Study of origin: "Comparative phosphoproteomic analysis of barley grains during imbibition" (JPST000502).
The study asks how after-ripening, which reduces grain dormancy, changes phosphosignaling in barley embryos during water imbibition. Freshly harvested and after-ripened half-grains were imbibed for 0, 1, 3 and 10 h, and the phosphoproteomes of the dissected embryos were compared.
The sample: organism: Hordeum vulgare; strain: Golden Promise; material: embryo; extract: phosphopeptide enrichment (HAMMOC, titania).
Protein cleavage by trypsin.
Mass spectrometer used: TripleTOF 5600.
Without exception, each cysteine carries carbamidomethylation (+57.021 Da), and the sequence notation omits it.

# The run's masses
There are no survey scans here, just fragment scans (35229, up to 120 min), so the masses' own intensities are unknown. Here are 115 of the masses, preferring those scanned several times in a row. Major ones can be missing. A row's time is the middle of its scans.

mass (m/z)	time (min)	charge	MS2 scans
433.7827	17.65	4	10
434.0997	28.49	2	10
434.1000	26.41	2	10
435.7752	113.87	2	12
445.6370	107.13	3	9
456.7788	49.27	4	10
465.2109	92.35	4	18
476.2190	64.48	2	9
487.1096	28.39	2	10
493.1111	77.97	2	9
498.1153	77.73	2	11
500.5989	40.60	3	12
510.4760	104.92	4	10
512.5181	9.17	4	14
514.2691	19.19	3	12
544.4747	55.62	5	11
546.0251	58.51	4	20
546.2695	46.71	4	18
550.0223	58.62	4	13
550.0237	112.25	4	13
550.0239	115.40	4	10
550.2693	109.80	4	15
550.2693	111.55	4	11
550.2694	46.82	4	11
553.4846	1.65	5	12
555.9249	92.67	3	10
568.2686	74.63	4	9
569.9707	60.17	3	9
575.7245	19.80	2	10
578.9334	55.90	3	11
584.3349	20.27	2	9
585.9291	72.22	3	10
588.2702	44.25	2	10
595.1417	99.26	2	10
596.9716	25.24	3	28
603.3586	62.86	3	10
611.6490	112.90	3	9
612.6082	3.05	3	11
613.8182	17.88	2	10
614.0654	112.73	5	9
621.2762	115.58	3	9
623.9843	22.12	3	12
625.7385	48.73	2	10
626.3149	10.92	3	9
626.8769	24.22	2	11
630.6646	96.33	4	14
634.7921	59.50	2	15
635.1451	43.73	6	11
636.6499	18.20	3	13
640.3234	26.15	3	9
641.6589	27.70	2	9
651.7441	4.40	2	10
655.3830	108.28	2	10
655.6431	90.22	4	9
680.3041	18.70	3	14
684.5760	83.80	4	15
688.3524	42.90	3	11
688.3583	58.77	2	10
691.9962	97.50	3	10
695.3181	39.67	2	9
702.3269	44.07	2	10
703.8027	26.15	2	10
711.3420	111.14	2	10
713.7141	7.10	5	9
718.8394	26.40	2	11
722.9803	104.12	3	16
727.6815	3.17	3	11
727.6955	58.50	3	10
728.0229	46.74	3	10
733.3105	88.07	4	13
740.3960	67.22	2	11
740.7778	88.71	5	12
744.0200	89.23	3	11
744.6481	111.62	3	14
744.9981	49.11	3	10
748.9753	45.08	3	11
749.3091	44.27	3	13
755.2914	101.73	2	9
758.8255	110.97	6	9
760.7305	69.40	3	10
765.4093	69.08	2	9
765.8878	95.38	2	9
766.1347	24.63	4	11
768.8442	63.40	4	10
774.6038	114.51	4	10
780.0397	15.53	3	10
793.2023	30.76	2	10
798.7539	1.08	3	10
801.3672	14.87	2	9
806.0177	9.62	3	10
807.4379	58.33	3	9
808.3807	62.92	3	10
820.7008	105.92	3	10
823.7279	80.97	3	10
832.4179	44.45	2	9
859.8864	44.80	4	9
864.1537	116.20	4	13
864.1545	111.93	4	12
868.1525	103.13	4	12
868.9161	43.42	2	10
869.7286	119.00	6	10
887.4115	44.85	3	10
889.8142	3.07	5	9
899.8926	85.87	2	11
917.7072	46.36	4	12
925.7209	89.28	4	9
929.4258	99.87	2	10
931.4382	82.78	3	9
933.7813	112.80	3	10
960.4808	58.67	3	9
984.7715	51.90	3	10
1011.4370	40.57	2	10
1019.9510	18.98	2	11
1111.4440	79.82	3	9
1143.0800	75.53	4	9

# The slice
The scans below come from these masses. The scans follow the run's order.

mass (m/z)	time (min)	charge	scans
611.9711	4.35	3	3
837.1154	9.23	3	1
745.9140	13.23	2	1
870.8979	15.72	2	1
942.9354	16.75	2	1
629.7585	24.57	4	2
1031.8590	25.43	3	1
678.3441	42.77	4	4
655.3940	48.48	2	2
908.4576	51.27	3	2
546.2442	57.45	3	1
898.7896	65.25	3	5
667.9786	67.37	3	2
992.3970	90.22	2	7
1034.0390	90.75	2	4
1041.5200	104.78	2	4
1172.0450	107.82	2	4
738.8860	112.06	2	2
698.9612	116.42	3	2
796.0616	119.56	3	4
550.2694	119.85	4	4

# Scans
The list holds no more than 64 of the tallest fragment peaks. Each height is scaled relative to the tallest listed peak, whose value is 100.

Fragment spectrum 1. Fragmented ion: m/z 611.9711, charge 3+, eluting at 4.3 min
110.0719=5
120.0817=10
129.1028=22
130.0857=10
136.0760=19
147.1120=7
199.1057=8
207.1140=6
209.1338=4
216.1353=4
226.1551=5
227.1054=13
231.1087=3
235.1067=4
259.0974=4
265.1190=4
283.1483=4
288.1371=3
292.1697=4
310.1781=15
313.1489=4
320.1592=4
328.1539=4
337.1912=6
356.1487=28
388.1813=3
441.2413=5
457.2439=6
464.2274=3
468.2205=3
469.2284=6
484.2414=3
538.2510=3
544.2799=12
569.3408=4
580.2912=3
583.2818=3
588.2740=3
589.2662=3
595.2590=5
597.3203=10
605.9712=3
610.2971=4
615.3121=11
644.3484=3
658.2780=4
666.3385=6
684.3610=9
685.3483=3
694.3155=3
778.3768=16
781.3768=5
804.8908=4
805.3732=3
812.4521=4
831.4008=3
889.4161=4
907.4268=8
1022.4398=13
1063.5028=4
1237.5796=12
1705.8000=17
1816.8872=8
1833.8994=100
Possible peptides:
1) KPEEISKDEYASFYK (99%)
Marked peaks: 1833.90 (precursor+); 356.15 (PEE internal); 129.10 (y1-H2O+); 136.08 (imm. Y); 1705.80 (y14+); 778.38 (y6+); 310.18 (y2+); 227.11 (PE internal); 1022.44 (y8+); 544.28 (y4+); 1237.58 (y10+); 615.31 (y5+); 597.32 (b5+); 120.08 (imm. F); 130.09 (y1-NH3+); 684.36 (b6+); 907.43 (y7+); 147.11 (y1+); 666.34 (b6-H2O+); 469.23 (PEEI internal); 457.24 (y3+); 207.11 (YA-CO internal); 337.19 (b3-H2O+); 226.16 (b2+); 812.45 (b7+); 804.89 (y13++); 610.30 (b10++); 216.14 (SK internal); 235.11 (YA internal); 889.42 (y7-H2O+); 484.24 (b4+); 580.29 (b5-NH3+); 605.97 (precursor-H2O+++)

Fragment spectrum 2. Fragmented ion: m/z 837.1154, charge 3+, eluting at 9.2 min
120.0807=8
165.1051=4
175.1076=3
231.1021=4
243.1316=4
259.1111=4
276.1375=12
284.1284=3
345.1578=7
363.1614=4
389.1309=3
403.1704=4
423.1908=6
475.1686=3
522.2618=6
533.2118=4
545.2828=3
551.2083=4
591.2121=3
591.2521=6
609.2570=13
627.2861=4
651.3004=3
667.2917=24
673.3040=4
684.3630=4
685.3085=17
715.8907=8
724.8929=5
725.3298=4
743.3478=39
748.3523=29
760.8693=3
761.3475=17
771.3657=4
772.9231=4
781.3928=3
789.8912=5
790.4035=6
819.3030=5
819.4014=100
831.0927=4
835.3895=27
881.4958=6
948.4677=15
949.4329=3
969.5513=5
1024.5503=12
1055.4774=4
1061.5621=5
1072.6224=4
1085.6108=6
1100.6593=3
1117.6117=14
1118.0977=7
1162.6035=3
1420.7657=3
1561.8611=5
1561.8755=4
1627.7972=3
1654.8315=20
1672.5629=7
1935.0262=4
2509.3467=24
Possible peptides:
1) FQSVISFRPTLATILSPEVM(ox)EK (99%)
Marked peaks: 748.35 (y6+); 835.39 (y7+); 2509.35 (precursor+); 948.47 (y8+); 1117.61 (b20++); 1024.55 (y18++); 276.14 (b2+); 120.08 (imm. F); 715.89 (b13-H2O++); 345.16 (b3-H2O+); 881.50 (b16++); 423.19 (y3+); 522.26 (y4+); 724.89 (b13++); 1061.56 (y9+); 363.16 (b3+); 772.92 (y14++); 1561.88 (b14+); 1935.03 (y17+); 259.11 (b2-NH3+); 651.30 (y5+); 1162.60 (y10+)

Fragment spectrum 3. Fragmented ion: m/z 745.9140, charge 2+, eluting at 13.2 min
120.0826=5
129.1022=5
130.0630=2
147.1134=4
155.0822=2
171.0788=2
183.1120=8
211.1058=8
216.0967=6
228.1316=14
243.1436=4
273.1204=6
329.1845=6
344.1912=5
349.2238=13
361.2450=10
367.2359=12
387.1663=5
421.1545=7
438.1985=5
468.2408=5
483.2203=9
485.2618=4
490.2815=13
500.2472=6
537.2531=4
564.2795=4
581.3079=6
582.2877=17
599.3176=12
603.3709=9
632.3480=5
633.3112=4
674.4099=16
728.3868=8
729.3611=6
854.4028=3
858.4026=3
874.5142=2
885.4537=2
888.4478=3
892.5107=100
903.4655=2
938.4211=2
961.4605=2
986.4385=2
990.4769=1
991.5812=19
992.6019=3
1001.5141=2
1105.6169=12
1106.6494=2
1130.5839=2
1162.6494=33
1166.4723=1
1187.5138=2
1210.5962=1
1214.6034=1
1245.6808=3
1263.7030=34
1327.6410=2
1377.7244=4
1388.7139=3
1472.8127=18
Possible peptides:
1) LNTGNVFAALETLK (99%)
Marked peaks: 892.51 (y8+); 1263.70 (y12+); 1162.65 (y11+); 991.58 (y9+); 582.29 (b6-NH3+); 674.41 (y6+); 228.13 (b2+); 490.28 (y4+); 1105.62 (y10+); 599.32 (b6+); 361.25 (y3+); 483.22 (b5-NH3+); 603.37 (y5+); 728.39 (b7-H2O+); 211.11 (b2-NH3+); 729.36 (b7-NH3+); 500.25 (b5+); 329.18 (b3+); 216.10 (NT internal); 273.12 (NTG internal); 581.31 (b6-H2O+); 129.10 (y1-H2O+); 632.35 (y12++); 120.08 (imm. F); 147.11 (y1+); 1377.72 (y13+); 1245.68 (y12-H2O+); 888.45 (b9+); 874.51 (y8-H2O+); 1130.58 (b11+); 1214.60 (b12-NH3+)

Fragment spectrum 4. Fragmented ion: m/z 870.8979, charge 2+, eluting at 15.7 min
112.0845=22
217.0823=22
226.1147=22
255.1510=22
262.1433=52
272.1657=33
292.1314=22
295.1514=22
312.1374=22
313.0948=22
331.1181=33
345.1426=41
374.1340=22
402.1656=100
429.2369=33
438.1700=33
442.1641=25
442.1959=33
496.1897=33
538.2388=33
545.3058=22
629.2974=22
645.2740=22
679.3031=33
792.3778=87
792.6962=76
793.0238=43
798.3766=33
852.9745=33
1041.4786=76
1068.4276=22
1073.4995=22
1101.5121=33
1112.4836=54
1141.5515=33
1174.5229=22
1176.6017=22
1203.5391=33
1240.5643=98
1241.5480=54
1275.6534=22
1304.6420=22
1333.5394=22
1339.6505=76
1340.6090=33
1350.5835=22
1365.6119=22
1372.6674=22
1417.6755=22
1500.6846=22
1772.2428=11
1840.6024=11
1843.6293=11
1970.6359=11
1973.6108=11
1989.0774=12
Possible peptides:
1) SENAVQANM(ox)ELEFSR (90%)
Marked peaks: 402.17 (b4+); 1240.56 (y10+); 1041.48 (y8+); 1339.65 (y11+); 1112.48 (y9+); 1203.54 (b11+); 629.30 (b6+); 217.08 (b2+)

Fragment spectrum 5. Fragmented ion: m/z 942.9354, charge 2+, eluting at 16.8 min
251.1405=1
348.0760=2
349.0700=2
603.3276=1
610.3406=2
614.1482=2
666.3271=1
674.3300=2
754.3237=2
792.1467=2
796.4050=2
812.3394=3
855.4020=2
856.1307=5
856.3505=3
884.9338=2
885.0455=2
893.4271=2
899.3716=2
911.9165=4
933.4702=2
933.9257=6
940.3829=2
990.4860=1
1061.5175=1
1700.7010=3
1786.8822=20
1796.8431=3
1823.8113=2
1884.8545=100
Possible peptides:
1) LTVGS(ph)GTQQHDAAGHGIR (45%)
2) LT(ph)VGSGTQQHDAAGHGIR (40%)
Marked peaks for the leading candidate: 933.93 (precursor-H2O++); 933.47 (y9+); 610.34 (y6+); 796.41 (y8+); 674.33 (y13++); 1061.52 (y10+)

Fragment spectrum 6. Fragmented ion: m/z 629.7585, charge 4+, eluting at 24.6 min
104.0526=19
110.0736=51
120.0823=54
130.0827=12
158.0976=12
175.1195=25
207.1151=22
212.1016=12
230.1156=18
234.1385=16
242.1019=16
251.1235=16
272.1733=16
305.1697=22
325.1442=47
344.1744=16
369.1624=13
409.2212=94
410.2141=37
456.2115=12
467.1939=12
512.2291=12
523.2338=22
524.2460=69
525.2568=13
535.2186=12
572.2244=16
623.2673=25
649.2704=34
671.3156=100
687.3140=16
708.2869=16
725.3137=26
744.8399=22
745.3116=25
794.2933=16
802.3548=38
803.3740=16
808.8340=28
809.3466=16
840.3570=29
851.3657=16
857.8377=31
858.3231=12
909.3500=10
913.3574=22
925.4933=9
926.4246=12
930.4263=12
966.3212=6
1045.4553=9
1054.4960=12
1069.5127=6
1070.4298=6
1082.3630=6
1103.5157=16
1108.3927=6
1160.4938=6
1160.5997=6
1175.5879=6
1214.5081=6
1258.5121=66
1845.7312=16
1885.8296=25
Possible peptides:
1) HGRGDGS(ph)PSRDGPDDQMFDSFR (85%)
Marked peaks: 671.32 (y5+); 409.22 (y3+); 524.25 (y4+); 1258.51 (precursor++); 120.08 (imm. F); 110.07 (imm. H); 325.14 (b7-H3PO4++); 802.35 (y6+); 649.27 (b7-H3PO4+); 857.84 (b16++); 808.83 (b16-H3PO4++); 175.12 (y1+); 523.23 (b5+); 104.05 (imm. M); 687.31 (b14-H3PO4++); 572.22 (b16+++); 1845.73 (b17+); 535.22 (b10-H2O++); 930.43 (y7+); 1045.46 (y8+); 1070.43 (b10-NH3+)

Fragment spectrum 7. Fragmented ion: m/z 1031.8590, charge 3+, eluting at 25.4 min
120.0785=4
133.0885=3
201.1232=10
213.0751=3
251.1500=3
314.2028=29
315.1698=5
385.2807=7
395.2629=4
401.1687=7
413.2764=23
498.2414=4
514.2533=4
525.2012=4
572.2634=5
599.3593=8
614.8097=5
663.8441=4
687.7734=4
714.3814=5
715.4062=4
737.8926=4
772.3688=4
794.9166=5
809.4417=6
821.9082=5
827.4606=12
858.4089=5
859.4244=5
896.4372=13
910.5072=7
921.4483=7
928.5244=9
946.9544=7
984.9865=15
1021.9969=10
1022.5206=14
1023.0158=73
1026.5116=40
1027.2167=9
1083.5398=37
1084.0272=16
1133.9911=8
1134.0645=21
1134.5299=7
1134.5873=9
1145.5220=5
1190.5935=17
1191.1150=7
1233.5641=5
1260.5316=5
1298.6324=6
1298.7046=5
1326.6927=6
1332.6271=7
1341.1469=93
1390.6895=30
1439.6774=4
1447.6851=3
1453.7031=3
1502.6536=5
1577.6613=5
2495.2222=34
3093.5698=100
Possible peptides:
1) SLLVWDLTNPIQATQDTSSEYGVPFRR (90%)
Marked peaks: 3093.57 (precursor+); 1341.15 (y23++); 1026.51 (y18++); 1083.54 (y19++); 2495.22 (y22+); 1390.69 (y24++); 314.20 (b3+); 413.28 (b4+); 1134.06 (y20++); 1190.59 (y21++); 827.46 (b7+); 201.12 (b2+); 928.52 (b8+); 599.36 (b5+); 910.51 (b8-H2O+); 921.45 (y16++); 385.28 (a4+); 1332.63 (y23-NH3++); 809.44 (b7-H2O+); 1298.63 (y11+); 714.38 (b6+); 821.91 (y14++); 120.08 (imm. F); 395.26 (b4-H2O+)

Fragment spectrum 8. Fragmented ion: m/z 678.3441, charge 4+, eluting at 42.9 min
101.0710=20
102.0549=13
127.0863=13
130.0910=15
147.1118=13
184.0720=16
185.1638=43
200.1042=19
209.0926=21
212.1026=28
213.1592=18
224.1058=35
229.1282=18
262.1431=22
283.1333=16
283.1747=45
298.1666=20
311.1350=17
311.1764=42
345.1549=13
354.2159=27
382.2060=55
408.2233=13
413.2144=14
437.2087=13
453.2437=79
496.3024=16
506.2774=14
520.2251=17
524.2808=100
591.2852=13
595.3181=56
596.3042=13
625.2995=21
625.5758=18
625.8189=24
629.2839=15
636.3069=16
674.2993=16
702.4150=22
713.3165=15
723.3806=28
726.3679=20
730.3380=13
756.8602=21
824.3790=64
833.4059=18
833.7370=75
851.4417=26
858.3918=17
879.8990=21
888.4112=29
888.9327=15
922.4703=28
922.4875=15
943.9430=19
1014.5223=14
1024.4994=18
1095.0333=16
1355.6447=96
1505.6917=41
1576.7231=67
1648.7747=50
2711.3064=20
Possible peptides:
1) VIPGGVAAAAQQAAETNM(ox)RPGLAEEDK (90%)
Marked peaks: 453.24 (PGGVAA internal); 1576.72 (y14+); 824.38 (y15++); 382.21 (PGGVA internal); 185.16 (a2+); 1505.69 (y13+); 888.41 (y16++); 212.10 (PGG internal); 262.14 (y2+); 879.90 (y16-NH3++); 625.30 (y25++++); 101.07 (imm. Q); 943.94 (y17-NH3++); 213.16 (b2+); 833.41 (y25+++); 520.23 (y4+); 1014.52 (y9+); 147.11 (y1+); 102.05 (imm. E)

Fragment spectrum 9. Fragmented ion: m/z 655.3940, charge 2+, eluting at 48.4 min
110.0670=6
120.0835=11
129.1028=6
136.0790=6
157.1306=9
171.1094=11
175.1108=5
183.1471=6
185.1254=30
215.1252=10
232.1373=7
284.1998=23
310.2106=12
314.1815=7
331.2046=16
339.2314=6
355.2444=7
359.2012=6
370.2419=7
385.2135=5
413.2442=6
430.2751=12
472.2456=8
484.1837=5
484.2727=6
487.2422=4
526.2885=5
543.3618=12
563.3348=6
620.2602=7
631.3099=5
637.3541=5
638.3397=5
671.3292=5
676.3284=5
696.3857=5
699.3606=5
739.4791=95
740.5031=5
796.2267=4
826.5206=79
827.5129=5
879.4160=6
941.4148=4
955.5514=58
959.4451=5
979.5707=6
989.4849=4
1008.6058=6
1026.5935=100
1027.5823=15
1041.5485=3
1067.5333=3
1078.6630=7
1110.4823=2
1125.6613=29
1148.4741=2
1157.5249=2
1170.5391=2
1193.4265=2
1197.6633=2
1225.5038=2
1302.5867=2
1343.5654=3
Possible peptides:
1) LAVAESPVLVVGR (99%)
Marked peaks: 1026.59 (y10+); 739.48 (y7+); 826.52 (y8+); 955.55 (y9+); 185.13 (b2+); 1125.66 (y11+); 284.20 (b3+); 331.20 (y3+); 430.28 (y4+); 543.36 (y5+); 310.21 (PVL internal); 157.13 (a2+); 314.18 (y3-NH3+); 1078.66 (b11+); 232.14 (y2+); 370.24 (y7++); 484.27 (b5+); 979.57 (b10+); 413.24 (y4-NH3+); 563.33 (y11++)

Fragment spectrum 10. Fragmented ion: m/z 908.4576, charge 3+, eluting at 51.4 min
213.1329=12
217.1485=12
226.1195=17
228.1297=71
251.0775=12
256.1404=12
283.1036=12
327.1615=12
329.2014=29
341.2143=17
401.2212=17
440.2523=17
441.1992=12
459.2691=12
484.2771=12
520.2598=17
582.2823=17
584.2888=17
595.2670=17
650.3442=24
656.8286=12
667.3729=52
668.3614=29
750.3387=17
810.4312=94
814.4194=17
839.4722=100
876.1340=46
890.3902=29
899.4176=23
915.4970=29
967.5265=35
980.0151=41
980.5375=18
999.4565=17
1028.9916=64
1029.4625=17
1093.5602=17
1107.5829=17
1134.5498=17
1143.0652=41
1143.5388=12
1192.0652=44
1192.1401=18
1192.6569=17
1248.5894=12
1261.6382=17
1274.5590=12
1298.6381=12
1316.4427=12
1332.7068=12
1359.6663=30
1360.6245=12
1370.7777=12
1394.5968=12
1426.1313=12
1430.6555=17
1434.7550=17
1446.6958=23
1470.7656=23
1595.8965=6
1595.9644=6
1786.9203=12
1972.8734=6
Possible peptides:
1) INIPTGAPQTNSVAS(ph)PQQPTQALGPR (90%)
Marked peaks: 839.47 (y8+); 1028.99 (y19++); 667.37 (b7+); 1192.07 (y23++); 980.02 (y19-H3PO4++); 1143.07 (y23-H3PO4++); 967.53 (y9+); 1359.67 (y12+); 650.34 (b7-NH3+); 226.12 (GAP internal); 341.21 (b3+); 1107.58 (b11+); 1134.55 (y22-H2O++); 1430.66 (y13+); 1192.66 (y11+); 1143.54 (y22++); 213.13 (y4-NH3++); 484.28 (y9++); 1332.71 (y13-H3PO4+); 1786.92 (b18-H3PO4+)

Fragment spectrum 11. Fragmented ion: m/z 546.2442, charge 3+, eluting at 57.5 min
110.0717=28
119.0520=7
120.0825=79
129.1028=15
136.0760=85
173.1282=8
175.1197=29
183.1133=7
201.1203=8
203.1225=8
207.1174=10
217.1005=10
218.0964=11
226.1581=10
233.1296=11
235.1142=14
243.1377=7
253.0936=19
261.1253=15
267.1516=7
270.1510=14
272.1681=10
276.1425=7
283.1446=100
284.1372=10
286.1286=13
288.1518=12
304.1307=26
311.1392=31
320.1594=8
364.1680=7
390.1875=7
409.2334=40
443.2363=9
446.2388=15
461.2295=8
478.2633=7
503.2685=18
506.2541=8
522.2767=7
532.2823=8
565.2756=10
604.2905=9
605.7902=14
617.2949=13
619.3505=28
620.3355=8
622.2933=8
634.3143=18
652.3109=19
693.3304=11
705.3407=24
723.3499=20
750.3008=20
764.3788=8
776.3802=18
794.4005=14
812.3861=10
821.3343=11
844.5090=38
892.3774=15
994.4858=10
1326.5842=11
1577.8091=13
Possible peptides:
1) YFFSSLAASSS(ph)PHR (90%)
Marked peaks: 283.14 (a2+); 136.08 (imm. Y); 120.08 (imm. F); 409.23 (y3+); 311.14 (b2+); 175.12 (y1+); 110.07 (imm. H); 750.30 (y6+); 723.35 (y7-H3PO4+); 652.31 (y6-H3PO4+); 892.38 (y8+); 794.40 (y8-H3PO4+); 821.33 (y7+); 1326.58 (y12+); 565.28 (y5-H3PO4+); 478.26 (y4-H3PO4+)

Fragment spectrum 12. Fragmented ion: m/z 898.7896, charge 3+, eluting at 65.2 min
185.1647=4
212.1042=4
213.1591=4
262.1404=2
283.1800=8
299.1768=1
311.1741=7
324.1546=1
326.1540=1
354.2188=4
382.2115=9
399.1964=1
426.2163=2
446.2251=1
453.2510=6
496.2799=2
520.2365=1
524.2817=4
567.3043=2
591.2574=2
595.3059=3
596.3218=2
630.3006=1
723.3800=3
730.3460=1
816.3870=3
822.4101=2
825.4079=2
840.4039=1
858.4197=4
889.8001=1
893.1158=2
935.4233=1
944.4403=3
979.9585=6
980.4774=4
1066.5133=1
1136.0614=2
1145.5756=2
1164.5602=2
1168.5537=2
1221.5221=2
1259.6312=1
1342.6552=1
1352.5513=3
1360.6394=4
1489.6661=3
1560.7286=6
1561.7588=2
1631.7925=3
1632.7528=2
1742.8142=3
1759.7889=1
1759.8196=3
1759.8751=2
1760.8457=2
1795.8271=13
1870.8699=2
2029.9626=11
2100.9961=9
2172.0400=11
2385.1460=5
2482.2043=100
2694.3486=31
Relative to scan 8, the neutral mass is about 16.00 Da lighter. Recurring here: that scan's b2+ and y2+. Shifted by that mass, divided by the ion's charge: scan 8's y13+ to 1489.67, y14+ to 1560.73, y15++ to 816.39.
Possible peptides:
1) VIPGGVAAAAQQAAETNMRPGLAEEDK (99%)
Marked peaks: 2482.20 (y25+); 2694.35 (precursor+); 2029.96 (y19+); 2172.04 (y21+); 2101.00 (y20+); 979.96 (y18++); 1560.73 (y14+); 2385.15 (y24+); 858.42 (y8+); 213.16 (b2+); 1360.64 (y12+); 185.16 (a2+); 212.10 (PGG internal); 1631.79 (y15+); 944.44 (y17++); 816.39 (y15++); 1742.81 (y16-NH3+); 1489.67 (y13+); 1759.82 (y16+); 1164.56 (y23++); 1870.87 (y17-NH3+); 1136.06 (y22++); 591.26 (y5+); 893.12 (precursor-NH3+++); 1145.58 (y10+); 262.14 (y2+); 630.30 (y11++); 1342.66 (y12-H2O+); 399.20 (AAQQ internal); 935.42 (y17-H2O++); 840.40 (y8-H2O+)

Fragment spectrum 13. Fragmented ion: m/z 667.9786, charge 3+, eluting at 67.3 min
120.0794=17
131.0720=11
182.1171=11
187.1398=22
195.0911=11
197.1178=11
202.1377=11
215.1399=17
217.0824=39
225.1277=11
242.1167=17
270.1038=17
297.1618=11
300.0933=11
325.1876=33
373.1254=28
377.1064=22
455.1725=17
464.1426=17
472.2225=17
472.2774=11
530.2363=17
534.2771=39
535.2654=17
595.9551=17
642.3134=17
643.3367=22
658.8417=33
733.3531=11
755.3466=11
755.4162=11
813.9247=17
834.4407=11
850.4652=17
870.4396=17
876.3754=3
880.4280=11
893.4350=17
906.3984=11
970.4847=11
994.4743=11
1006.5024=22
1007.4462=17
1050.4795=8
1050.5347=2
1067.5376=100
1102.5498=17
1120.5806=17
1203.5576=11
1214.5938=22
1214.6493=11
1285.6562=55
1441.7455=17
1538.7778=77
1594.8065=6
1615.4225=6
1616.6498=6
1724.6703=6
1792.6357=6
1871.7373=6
Possible peptides:
1) TDCSPGVAFPTNLLGHCR (99%)
Marked peaks: 1067.54 (y9+); 1538.78 (y14+); 1285.66 (y11+); 217.08 (b2+); 534.28 (y9++); 325.19 (PGVA internal); 377.11 (b3+); 643.34 (y11++); 1214.59 (y10+); 120.08 (imm. F); 464.14 (b4+); 595.96 (y16+++); 642.31 (y5+); 893.44 (y16++); 1441.75 (y13+); 970.48 (y8+); 1050.53 (y9-NH3+)

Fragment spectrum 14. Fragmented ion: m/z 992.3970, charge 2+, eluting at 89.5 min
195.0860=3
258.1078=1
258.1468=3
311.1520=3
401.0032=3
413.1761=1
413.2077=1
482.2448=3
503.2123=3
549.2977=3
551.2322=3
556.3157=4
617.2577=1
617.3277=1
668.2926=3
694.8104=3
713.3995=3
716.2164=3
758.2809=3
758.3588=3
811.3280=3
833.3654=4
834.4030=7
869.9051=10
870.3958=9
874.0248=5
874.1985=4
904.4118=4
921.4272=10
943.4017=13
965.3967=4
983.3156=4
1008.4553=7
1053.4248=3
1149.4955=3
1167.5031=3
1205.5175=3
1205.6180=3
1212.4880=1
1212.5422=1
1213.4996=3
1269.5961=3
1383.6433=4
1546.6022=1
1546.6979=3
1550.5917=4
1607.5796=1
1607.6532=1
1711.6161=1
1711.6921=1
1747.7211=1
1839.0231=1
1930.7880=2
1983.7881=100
Possible peptides:
1) TSSSAS(ph)GGGGFSSGGGNNM(ox)LR (85%)
Marked peaks: 1983.79 (precursor+); 943.40 (precursor-H3PO4++); 921.43 (y9+); 834.40 (y8+); 1008.46 (y10+); 904.41 (y9-NH3+); 965.40 (b12-H3PO4+); 1550.59 (y16+); 503.21 (b6-H3PO4+); 811.33 (y17++); 617.26 (b8-H3PO4+); 258.11 (b3-H2O+); 1212.54 (y12+); 1711.69 (b20-H3PO4+)

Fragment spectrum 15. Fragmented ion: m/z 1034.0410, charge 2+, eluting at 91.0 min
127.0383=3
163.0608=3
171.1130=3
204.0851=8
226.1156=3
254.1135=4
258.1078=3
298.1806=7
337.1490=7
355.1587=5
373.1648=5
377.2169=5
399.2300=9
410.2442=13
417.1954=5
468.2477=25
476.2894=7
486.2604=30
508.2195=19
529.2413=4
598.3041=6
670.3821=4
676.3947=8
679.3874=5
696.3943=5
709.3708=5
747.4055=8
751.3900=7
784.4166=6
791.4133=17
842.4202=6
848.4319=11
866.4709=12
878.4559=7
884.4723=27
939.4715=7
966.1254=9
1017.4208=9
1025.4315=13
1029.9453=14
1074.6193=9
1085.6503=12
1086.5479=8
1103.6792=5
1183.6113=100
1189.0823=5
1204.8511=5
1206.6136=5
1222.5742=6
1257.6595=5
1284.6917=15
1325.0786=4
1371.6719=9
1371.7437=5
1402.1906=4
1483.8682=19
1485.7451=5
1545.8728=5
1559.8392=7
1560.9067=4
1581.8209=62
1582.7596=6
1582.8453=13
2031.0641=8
Possible peptides:
1) TPSSLPLSTPPPIASIPS(ph)PK (90%)
Marked peaks: 1183.61 (y11+); 1581.82 (y15+); 486.26 (b5+); 884.47 (b9+); 468.25 (b5-H2O+); 508.22 (y4+); 1483.87 (y15-H3PO4+); 791.41 (y15++); 410.24 (y4-H3PO4+); 1085.65 (y11-H3PO4+); 866.47 (b9-H2O+); 1371.67 (y13+); 1086.55 (y10+); 1559.84 (b16+); 355.16 (b4-H2O+); 373.16 (b4+); 696.39 (b7+); 171.11 (a2+)

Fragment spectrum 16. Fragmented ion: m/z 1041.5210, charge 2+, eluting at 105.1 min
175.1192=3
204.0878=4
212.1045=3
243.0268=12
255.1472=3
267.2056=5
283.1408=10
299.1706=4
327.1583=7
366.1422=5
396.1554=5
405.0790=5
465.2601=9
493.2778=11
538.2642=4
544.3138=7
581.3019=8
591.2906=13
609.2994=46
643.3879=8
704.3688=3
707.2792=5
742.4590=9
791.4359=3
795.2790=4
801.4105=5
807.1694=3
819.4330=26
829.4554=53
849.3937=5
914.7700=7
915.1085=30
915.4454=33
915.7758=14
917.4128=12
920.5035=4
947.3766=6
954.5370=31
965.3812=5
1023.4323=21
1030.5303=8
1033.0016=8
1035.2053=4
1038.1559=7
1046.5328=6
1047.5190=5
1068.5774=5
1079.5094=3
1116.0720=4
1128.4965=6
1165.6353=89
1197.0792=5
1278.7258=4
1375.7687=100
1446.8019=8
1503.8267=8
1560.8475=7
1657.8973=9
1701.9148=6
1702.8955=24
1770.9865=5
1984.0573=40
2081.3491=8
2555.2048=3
Possible peptides:
1) S(ph)GSLPGGAPLPNPDVVNALAR (75%)
2) SGS(ph)LPGGAPLPNPDVVNALAR (25%)
Marked peaks for the leading candidate: 1375.77 (y13+); 1165.64 (y11+); 829.46 (y17++); 609.30 (b8-H3PO4+); 954.54 (y9+); 819.43 (b10-H3PO4+); 917.41 (b10+); 493.28 (PGGAPL internal); 283.14 (PGGA internal); 1657.90 (y17+); 742.46 (y7+); 1446.80 (y14+); 643.39 (y6+); 1503.83 (y15+); 1033.00 (precursor-NH3++); 1030.53 (b12-H3PO4+); 544.31 (y5+); 1560.85 (y16+); 1128.50 (b12+); 1770.99 (y18+); 707.28 (b8+); 1068.58 (y10+); 538.26 (b7-H3PO4+); 920.50 (y19-H2O++); 1278.73 (y12+); 299.17 (NAL internal); 175.12 (y1+); 212.10 (PN internal)

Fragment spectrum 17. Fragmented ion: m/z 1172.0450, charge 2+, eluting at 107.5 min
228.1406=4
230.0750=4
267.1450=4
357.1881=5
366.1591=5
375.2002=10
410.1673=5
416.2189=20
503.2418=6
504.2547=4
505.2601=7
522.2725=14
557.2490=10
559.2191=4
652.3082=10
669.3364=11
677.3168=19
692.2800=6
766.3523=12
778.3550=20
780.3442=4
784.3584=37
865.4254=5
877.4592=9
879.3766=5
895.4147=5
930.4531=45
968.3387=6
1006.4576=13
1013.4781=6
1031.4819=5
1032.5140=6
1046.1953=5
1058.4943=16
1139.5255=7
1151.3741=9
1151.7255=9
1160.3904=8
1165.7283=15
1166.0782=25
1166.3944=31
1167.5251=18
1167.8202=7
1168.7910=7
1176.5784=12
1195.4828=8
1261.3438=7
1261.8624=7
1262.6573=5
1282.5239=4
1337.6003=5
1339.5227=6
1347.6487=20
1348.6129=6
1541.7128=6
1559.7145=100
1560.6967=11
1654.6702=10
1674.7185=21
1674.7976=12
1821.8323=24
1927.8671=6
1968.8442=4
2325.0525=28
Possible peptides:
1) QVFFFDPDGNGLEVTSSSPGDK (99%)
Marked peaks: 1559.71 (y16+); 784.36 (b6+); 1821.83 (y18+); 1674.72 (y17+); 778.36 (y8+); 416.22 (y4+); 1347.65 (y14+); 677.32 (y7+); 1167.53 (b10+); 1058.49 (y20++); 522.27 (b4+); 1006.46 (y10+); 766.35 (b6-H2O+); 1176.58 (y12+); 669.34 (b5+); 652.31 (b5-NH3+); 375.20 (b3+); 503.24 (y5+); 1541.71 (y16-H2O+); 1927.87 (b18+); 357.19 (b3-H2O+); 410.17 (FFD internal); 1337.60 (b12+); 1968.84 (y19+); 504.25 (b4-H2O+)

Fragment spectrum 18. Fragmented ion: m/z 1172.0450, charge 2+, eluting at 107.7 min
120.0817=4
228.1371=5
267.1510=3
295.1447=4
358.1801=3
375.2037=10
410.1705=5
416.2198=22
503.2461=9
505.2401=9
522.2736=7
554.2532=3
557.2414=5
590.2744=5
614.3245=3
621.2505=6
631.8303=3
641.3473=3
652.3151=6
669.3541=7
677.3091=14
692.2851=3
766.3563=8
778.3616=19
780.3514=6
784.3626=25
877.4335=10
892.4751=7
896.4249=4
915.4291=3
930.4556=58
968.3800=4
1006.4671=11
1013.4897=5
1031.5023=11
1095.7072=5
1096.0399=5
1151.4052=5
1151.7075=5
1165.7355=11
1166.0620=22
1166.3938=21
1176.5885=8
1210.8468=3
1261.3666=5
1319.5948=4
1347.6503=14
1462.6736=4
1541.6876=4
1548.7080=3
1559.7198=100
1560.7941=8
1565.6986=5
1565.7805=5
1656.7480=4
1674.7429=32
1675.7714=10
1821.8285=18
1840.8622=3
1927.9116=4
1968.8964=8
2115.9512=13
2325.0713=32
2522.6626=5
The same precursor as scan 17 and at about the same time. Shared peaks include that scan's y7+, y8+, y10+, y12+, y14+, y16+, y17+ and y18+.
Possible peptides:
1) QVFFFDPDGNGLEVTSSSPGDK (99%)
Marked peaks: 1559.72 (y16+); 1674.74 (y17+); 784.36 (b6+); 416.22 (y4+); 778.36 (y8+); 1821.83 (y18+); 677.31 (y7+); 1347.65 (y14+); 2115.95 (y20+); 1006.47 (y10+); 877.43 (y9+); 375.20 (b3+); 503.25 (y5+); 505.24 (b4-NH3+); 766.36 (b6-H2O+); 1968.90 (y19+); 1176.59 (y12+); 522.27 (b4+); 652.32 (b5-NH3+); 780.35 (y16++); 557.24 (FFFD internal); 590.27 (y6+); 1565.70 (b14+); 410.17 (FFD internal); 228.14 (b2+); 1319.59 (b12-H2O+); 1656.75 (y17-H2O+); 1541.69 (y16-H2O+); 1462.67 (y15+); 120.08 (imm. F); 295.14 (FF internal); 358.18 (b3-NH3+); 1548.71 (b14-NH3+); 1840.86 (b17+); 267.15 (FF-CO internal)

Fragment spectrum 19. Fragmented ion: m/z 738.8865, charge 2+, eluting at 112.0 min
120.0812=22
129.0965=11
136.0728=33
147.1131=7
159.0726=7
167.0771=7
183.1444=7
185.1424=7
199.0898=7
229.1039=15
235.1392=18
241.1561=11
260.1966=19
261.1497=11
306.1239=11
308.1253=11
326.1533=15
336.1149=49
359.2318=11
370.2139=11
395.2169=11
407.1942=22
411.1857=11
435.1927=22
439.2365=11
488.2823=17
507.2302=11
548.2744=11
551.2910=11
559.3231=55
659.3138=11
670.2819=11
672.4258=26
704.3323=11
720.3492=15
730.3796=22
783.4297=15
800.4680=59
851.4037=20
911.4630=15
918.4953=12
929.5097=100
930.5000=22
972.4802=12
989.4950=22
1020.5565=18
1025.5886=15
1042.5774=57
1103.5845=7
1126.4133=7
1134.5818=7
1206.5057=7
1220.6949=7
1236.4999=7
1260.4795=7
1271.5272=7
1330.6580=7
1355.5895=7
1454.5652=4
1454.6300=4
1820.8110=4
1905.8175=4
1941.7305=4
Possible peptides:
1) GDYVLEQLANNLK (99%)
Marked peaks: 929.51 (y8+); 800.47 (y7+); 1042.58 (y9+); 559.32 (y5+); 336.11 (b3+); 136.07 (imm. Y); 989.50 (b9+); 407.19 (a4+); 435.19 (b4+); 730.38 (precursor-NH3++); 260.20 (y2+); 488.28 (y4+); 783.43 (y7-NH3+); 972.48 (b9-NH3+); 659.31 (b6-H2O+); 308.13 (a3+); 548.27 (b5+); 1330.66 (b12+); 147.11 (y1+)

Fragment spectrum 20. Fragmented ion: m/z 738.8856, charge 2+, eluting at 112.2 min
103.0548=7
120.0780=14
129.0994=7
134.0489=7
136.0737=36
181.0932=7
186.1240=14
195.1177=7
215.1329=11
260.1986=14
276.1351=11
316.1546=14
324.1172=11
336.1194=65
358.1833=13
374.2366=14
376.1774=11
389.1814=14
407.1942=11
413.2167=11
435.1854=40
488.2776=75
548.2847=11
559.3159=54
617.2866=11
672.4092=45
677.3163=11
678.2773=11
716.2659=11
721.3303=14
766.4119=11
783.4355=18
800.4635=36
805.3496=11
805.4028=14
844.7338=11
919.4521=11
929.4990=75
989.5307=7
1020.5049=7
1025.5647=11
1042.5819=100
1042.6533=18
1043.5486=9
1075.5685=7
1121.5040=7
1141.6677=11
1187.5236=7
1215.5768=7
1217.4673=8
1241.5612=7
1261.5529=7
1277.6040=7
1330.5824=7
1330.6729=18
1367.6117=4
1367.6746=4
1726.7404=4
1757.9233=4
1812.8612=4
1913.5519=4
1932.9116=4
Same precursor as scan 19 and at about the same time. Shared peaks include scan 19's b4+, b12+, y2+, y4+, y5+, y7+, y8+ and y9+.
Possible peptides:
1) GDYVLEQLANNLK (99%)
Marked peaks: 1042.58 (y9+); 488.28 (y4+); 929.50 (y8+); 336.12 (b3+); 559.32 (y5+); 672.41 (y6+); 435.19 (b4+); 136.07 (imm. Y); 800.46 (y7+); 783.44 (y7-NH3+); 1330.67 (b12+); 260.20 (y2+); 374.24 (y3+); 407.19 (a4+); 413.22 (LANN internal); 677.32 (b6+); 1025.56 (y9-NH3+); 1141.67 (y10+)

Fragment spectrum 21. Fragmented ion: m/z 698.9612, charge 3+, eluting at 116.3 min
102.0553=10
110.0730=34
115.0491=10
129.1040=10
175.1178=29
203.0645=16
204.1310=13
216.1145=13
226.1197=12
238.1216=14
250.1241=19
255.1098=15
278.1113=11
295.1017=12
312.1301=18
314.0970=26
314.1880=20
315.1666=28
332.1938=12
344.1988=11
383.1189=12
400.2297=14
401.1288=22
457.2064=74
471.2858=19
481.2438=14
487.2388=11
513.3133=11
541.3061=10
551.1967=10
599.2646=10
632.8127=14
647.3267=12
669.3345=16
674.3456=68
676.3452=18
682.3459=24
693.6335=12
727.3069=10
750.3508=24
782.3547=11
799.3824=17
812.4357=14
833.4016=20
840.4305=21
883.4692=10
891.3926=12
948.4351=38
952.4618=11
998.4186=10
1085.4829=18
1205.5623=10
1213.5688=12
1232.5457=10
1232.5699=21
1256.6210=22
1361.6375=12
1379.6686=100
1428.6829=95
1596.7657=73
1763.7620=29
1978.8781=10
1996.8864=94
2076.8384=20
Possible peptides:
1) DSES(ph)PAPVFHGEDDTVQGK (98%)
Marked peaks: 1428.68 (y13+); 1596.77 (y15+); 948.44 (y9+); 110.07 (imm. H); 1763.76 (y16+); 315.17 (y3-NH3+); 314.10 (b3-H2O+); 750.35 (y14++); 401.13 (b4-H3PO4+); 833.40 (y16-H3PO4++); 1085.48 (y10+); 203.06 (b2+); 204.13 (y2+); 332.19 (y3+); 891.39 (y8+); 647.33 (y6+); 1232.55 (y11+); 102.06 (imm. E)

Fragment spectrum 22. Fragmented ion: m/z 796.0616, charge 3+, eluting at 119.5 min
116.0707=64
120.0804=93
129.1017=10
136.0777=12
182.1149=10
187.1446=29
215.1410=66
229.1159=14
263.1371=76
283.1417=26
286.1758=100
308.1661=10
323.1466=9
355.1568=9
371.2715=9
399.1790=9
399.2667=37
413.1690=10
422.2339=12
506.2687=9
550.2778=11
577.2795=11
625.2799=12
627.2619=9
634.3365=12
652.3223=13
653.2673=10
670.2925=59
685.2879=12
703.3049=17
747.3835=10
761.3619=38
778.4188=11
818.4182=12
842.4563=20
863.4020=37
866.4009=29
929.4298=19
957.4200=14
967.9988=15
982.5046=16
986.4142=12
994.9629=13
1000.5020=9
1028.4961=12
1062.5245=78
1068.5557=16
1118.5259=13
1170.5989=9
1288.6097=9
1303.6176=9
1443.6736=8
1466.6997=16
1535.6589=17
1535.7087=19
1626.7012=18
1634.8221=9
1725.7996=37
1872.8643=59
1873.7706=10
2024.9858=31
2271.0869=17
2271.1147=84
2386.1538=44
Possible peptides:
1) TLALPGQCNLPTIHGGAYCVFP (90%)
Marked peaks: 286.18 (b3+); 120.08 (imm. F); 2271.11 (b21+); 1062.52 (b20++); 263.14 (y2+); 215.14 (b2+); 116.07 (y1+); 1872.86 (y17-H2O+); 399.27 (b4+); 2024.99 (b19+); 187.14 (a2+); 283.14 (PGQ internal); 1068.56 (b10+); 136.08 (imm. Y); 685.29 (y5+); 778.42 (b15-H2O++); 323.15 (HGGA internal)

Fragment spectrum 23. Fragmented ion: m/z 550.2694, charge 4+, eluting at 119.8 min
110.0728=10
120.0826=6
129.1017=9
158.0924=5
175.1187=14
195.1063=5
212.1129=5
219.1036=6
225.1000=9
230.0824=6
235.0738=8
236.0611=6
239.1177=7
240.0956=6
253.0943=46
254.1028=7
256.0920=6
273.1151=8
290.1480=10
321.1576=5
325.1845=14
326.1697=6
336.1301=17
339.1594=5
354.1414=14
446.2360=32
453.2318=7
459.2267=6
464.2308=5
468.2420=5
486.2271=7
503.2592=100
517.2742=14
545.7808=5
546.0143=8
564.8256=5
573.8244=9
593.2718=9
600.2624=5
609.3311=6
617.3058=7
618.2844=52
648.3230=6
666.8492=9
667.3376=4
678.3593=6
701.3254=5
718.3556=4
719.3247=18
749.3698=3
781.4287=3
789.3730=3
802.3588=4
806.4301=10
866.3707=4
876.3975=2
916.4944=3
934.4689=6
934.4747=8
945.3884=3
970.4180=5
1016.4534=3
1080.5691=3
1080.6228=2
Possible peptides:
1) DHTKPVQQVLADM(ox)TNGGVDR selected as M+1 (90%)
Marked peaks: 503.26 (y5+); 253.09 (b2+); 446.24 (y4+); 336.13 (b3-H2O+); 354.14 (b3+); 175.12 (y1+); 517.27 (b9++); 110.07 (imm. H); 290.15 (y2+); 806.43 (b7+); 225.10 (a2+); 573.82 (b10++); 666.85 (b12++); 934.47 (b8+); 273.12 (y2-NH3+); 486.23 (y5-NH3+); 617.31 (y6+); 678.36 (b6+); 609.33 (b11++); 459.23 (b8-NH3++); 464.23 (b4-H2O+); 158.09 (y1-NH3+); 600.26 (y6-NH3+); 701.33 (y7-NH3+); 718.36 (y7+)

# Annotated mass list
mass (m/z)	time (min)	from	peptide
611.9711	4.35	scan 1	KPEEISKDEYASFYK
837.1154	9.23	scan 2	FQSVISFRPTLATILSPEVM(ox)EK
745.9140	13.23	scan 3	LNTGNVFAALETLK
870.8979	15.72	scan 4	SENAVQANM(ox)ELEFSR
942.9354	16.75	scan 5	LTVGS(ph)GTQQHDAAGHGIR (site uncertain)
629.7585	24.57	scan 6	HGRGDGS(ph)PSRDGPDDQMFDSFR
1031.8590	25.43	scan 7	SLLVWDLTNPIQATQDTSSEYGVPFRR
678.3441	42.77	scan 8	VIPGGVAAAAQQAAETNM(ox)RPGLAEEDK
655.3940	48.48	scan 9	LAVAESPVLVVGR
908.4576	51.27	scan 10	INIPTGAPQTNSVAS(ph)PQQPTQALGPR
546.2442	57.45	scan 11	YFFSSLAASSS(ph)PHR
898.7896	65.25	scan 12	VIPGGVAAAAQQAAETNMRPGLAEEDK
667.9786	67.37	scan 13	TDCSPGVAFPTNLLGHCR
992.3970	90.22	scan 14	TSSSAS(ph)GGGGFSSGGGNNM(ox)LR
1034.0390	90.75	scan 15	TPSSLPLSTPPPIASIPS(ph)PK
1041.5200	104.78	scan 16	S(ph)GSLPGGAPLPNPDVVNALAR (site uncertain)
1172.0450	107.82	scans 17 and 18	QVFFFDPDGNGLEVTSSSPGDK
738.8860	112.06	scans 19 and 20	GDYVLEQLANNLK
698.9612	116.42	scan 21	DSES(ph)PAPVFHGEDDTVQGK
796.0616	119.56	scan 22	TLALPGQCNLPTIHGGAYCVFP
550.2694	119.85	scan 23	DHTKPVQQVLADM(ox)TNGGVDR selected as M+1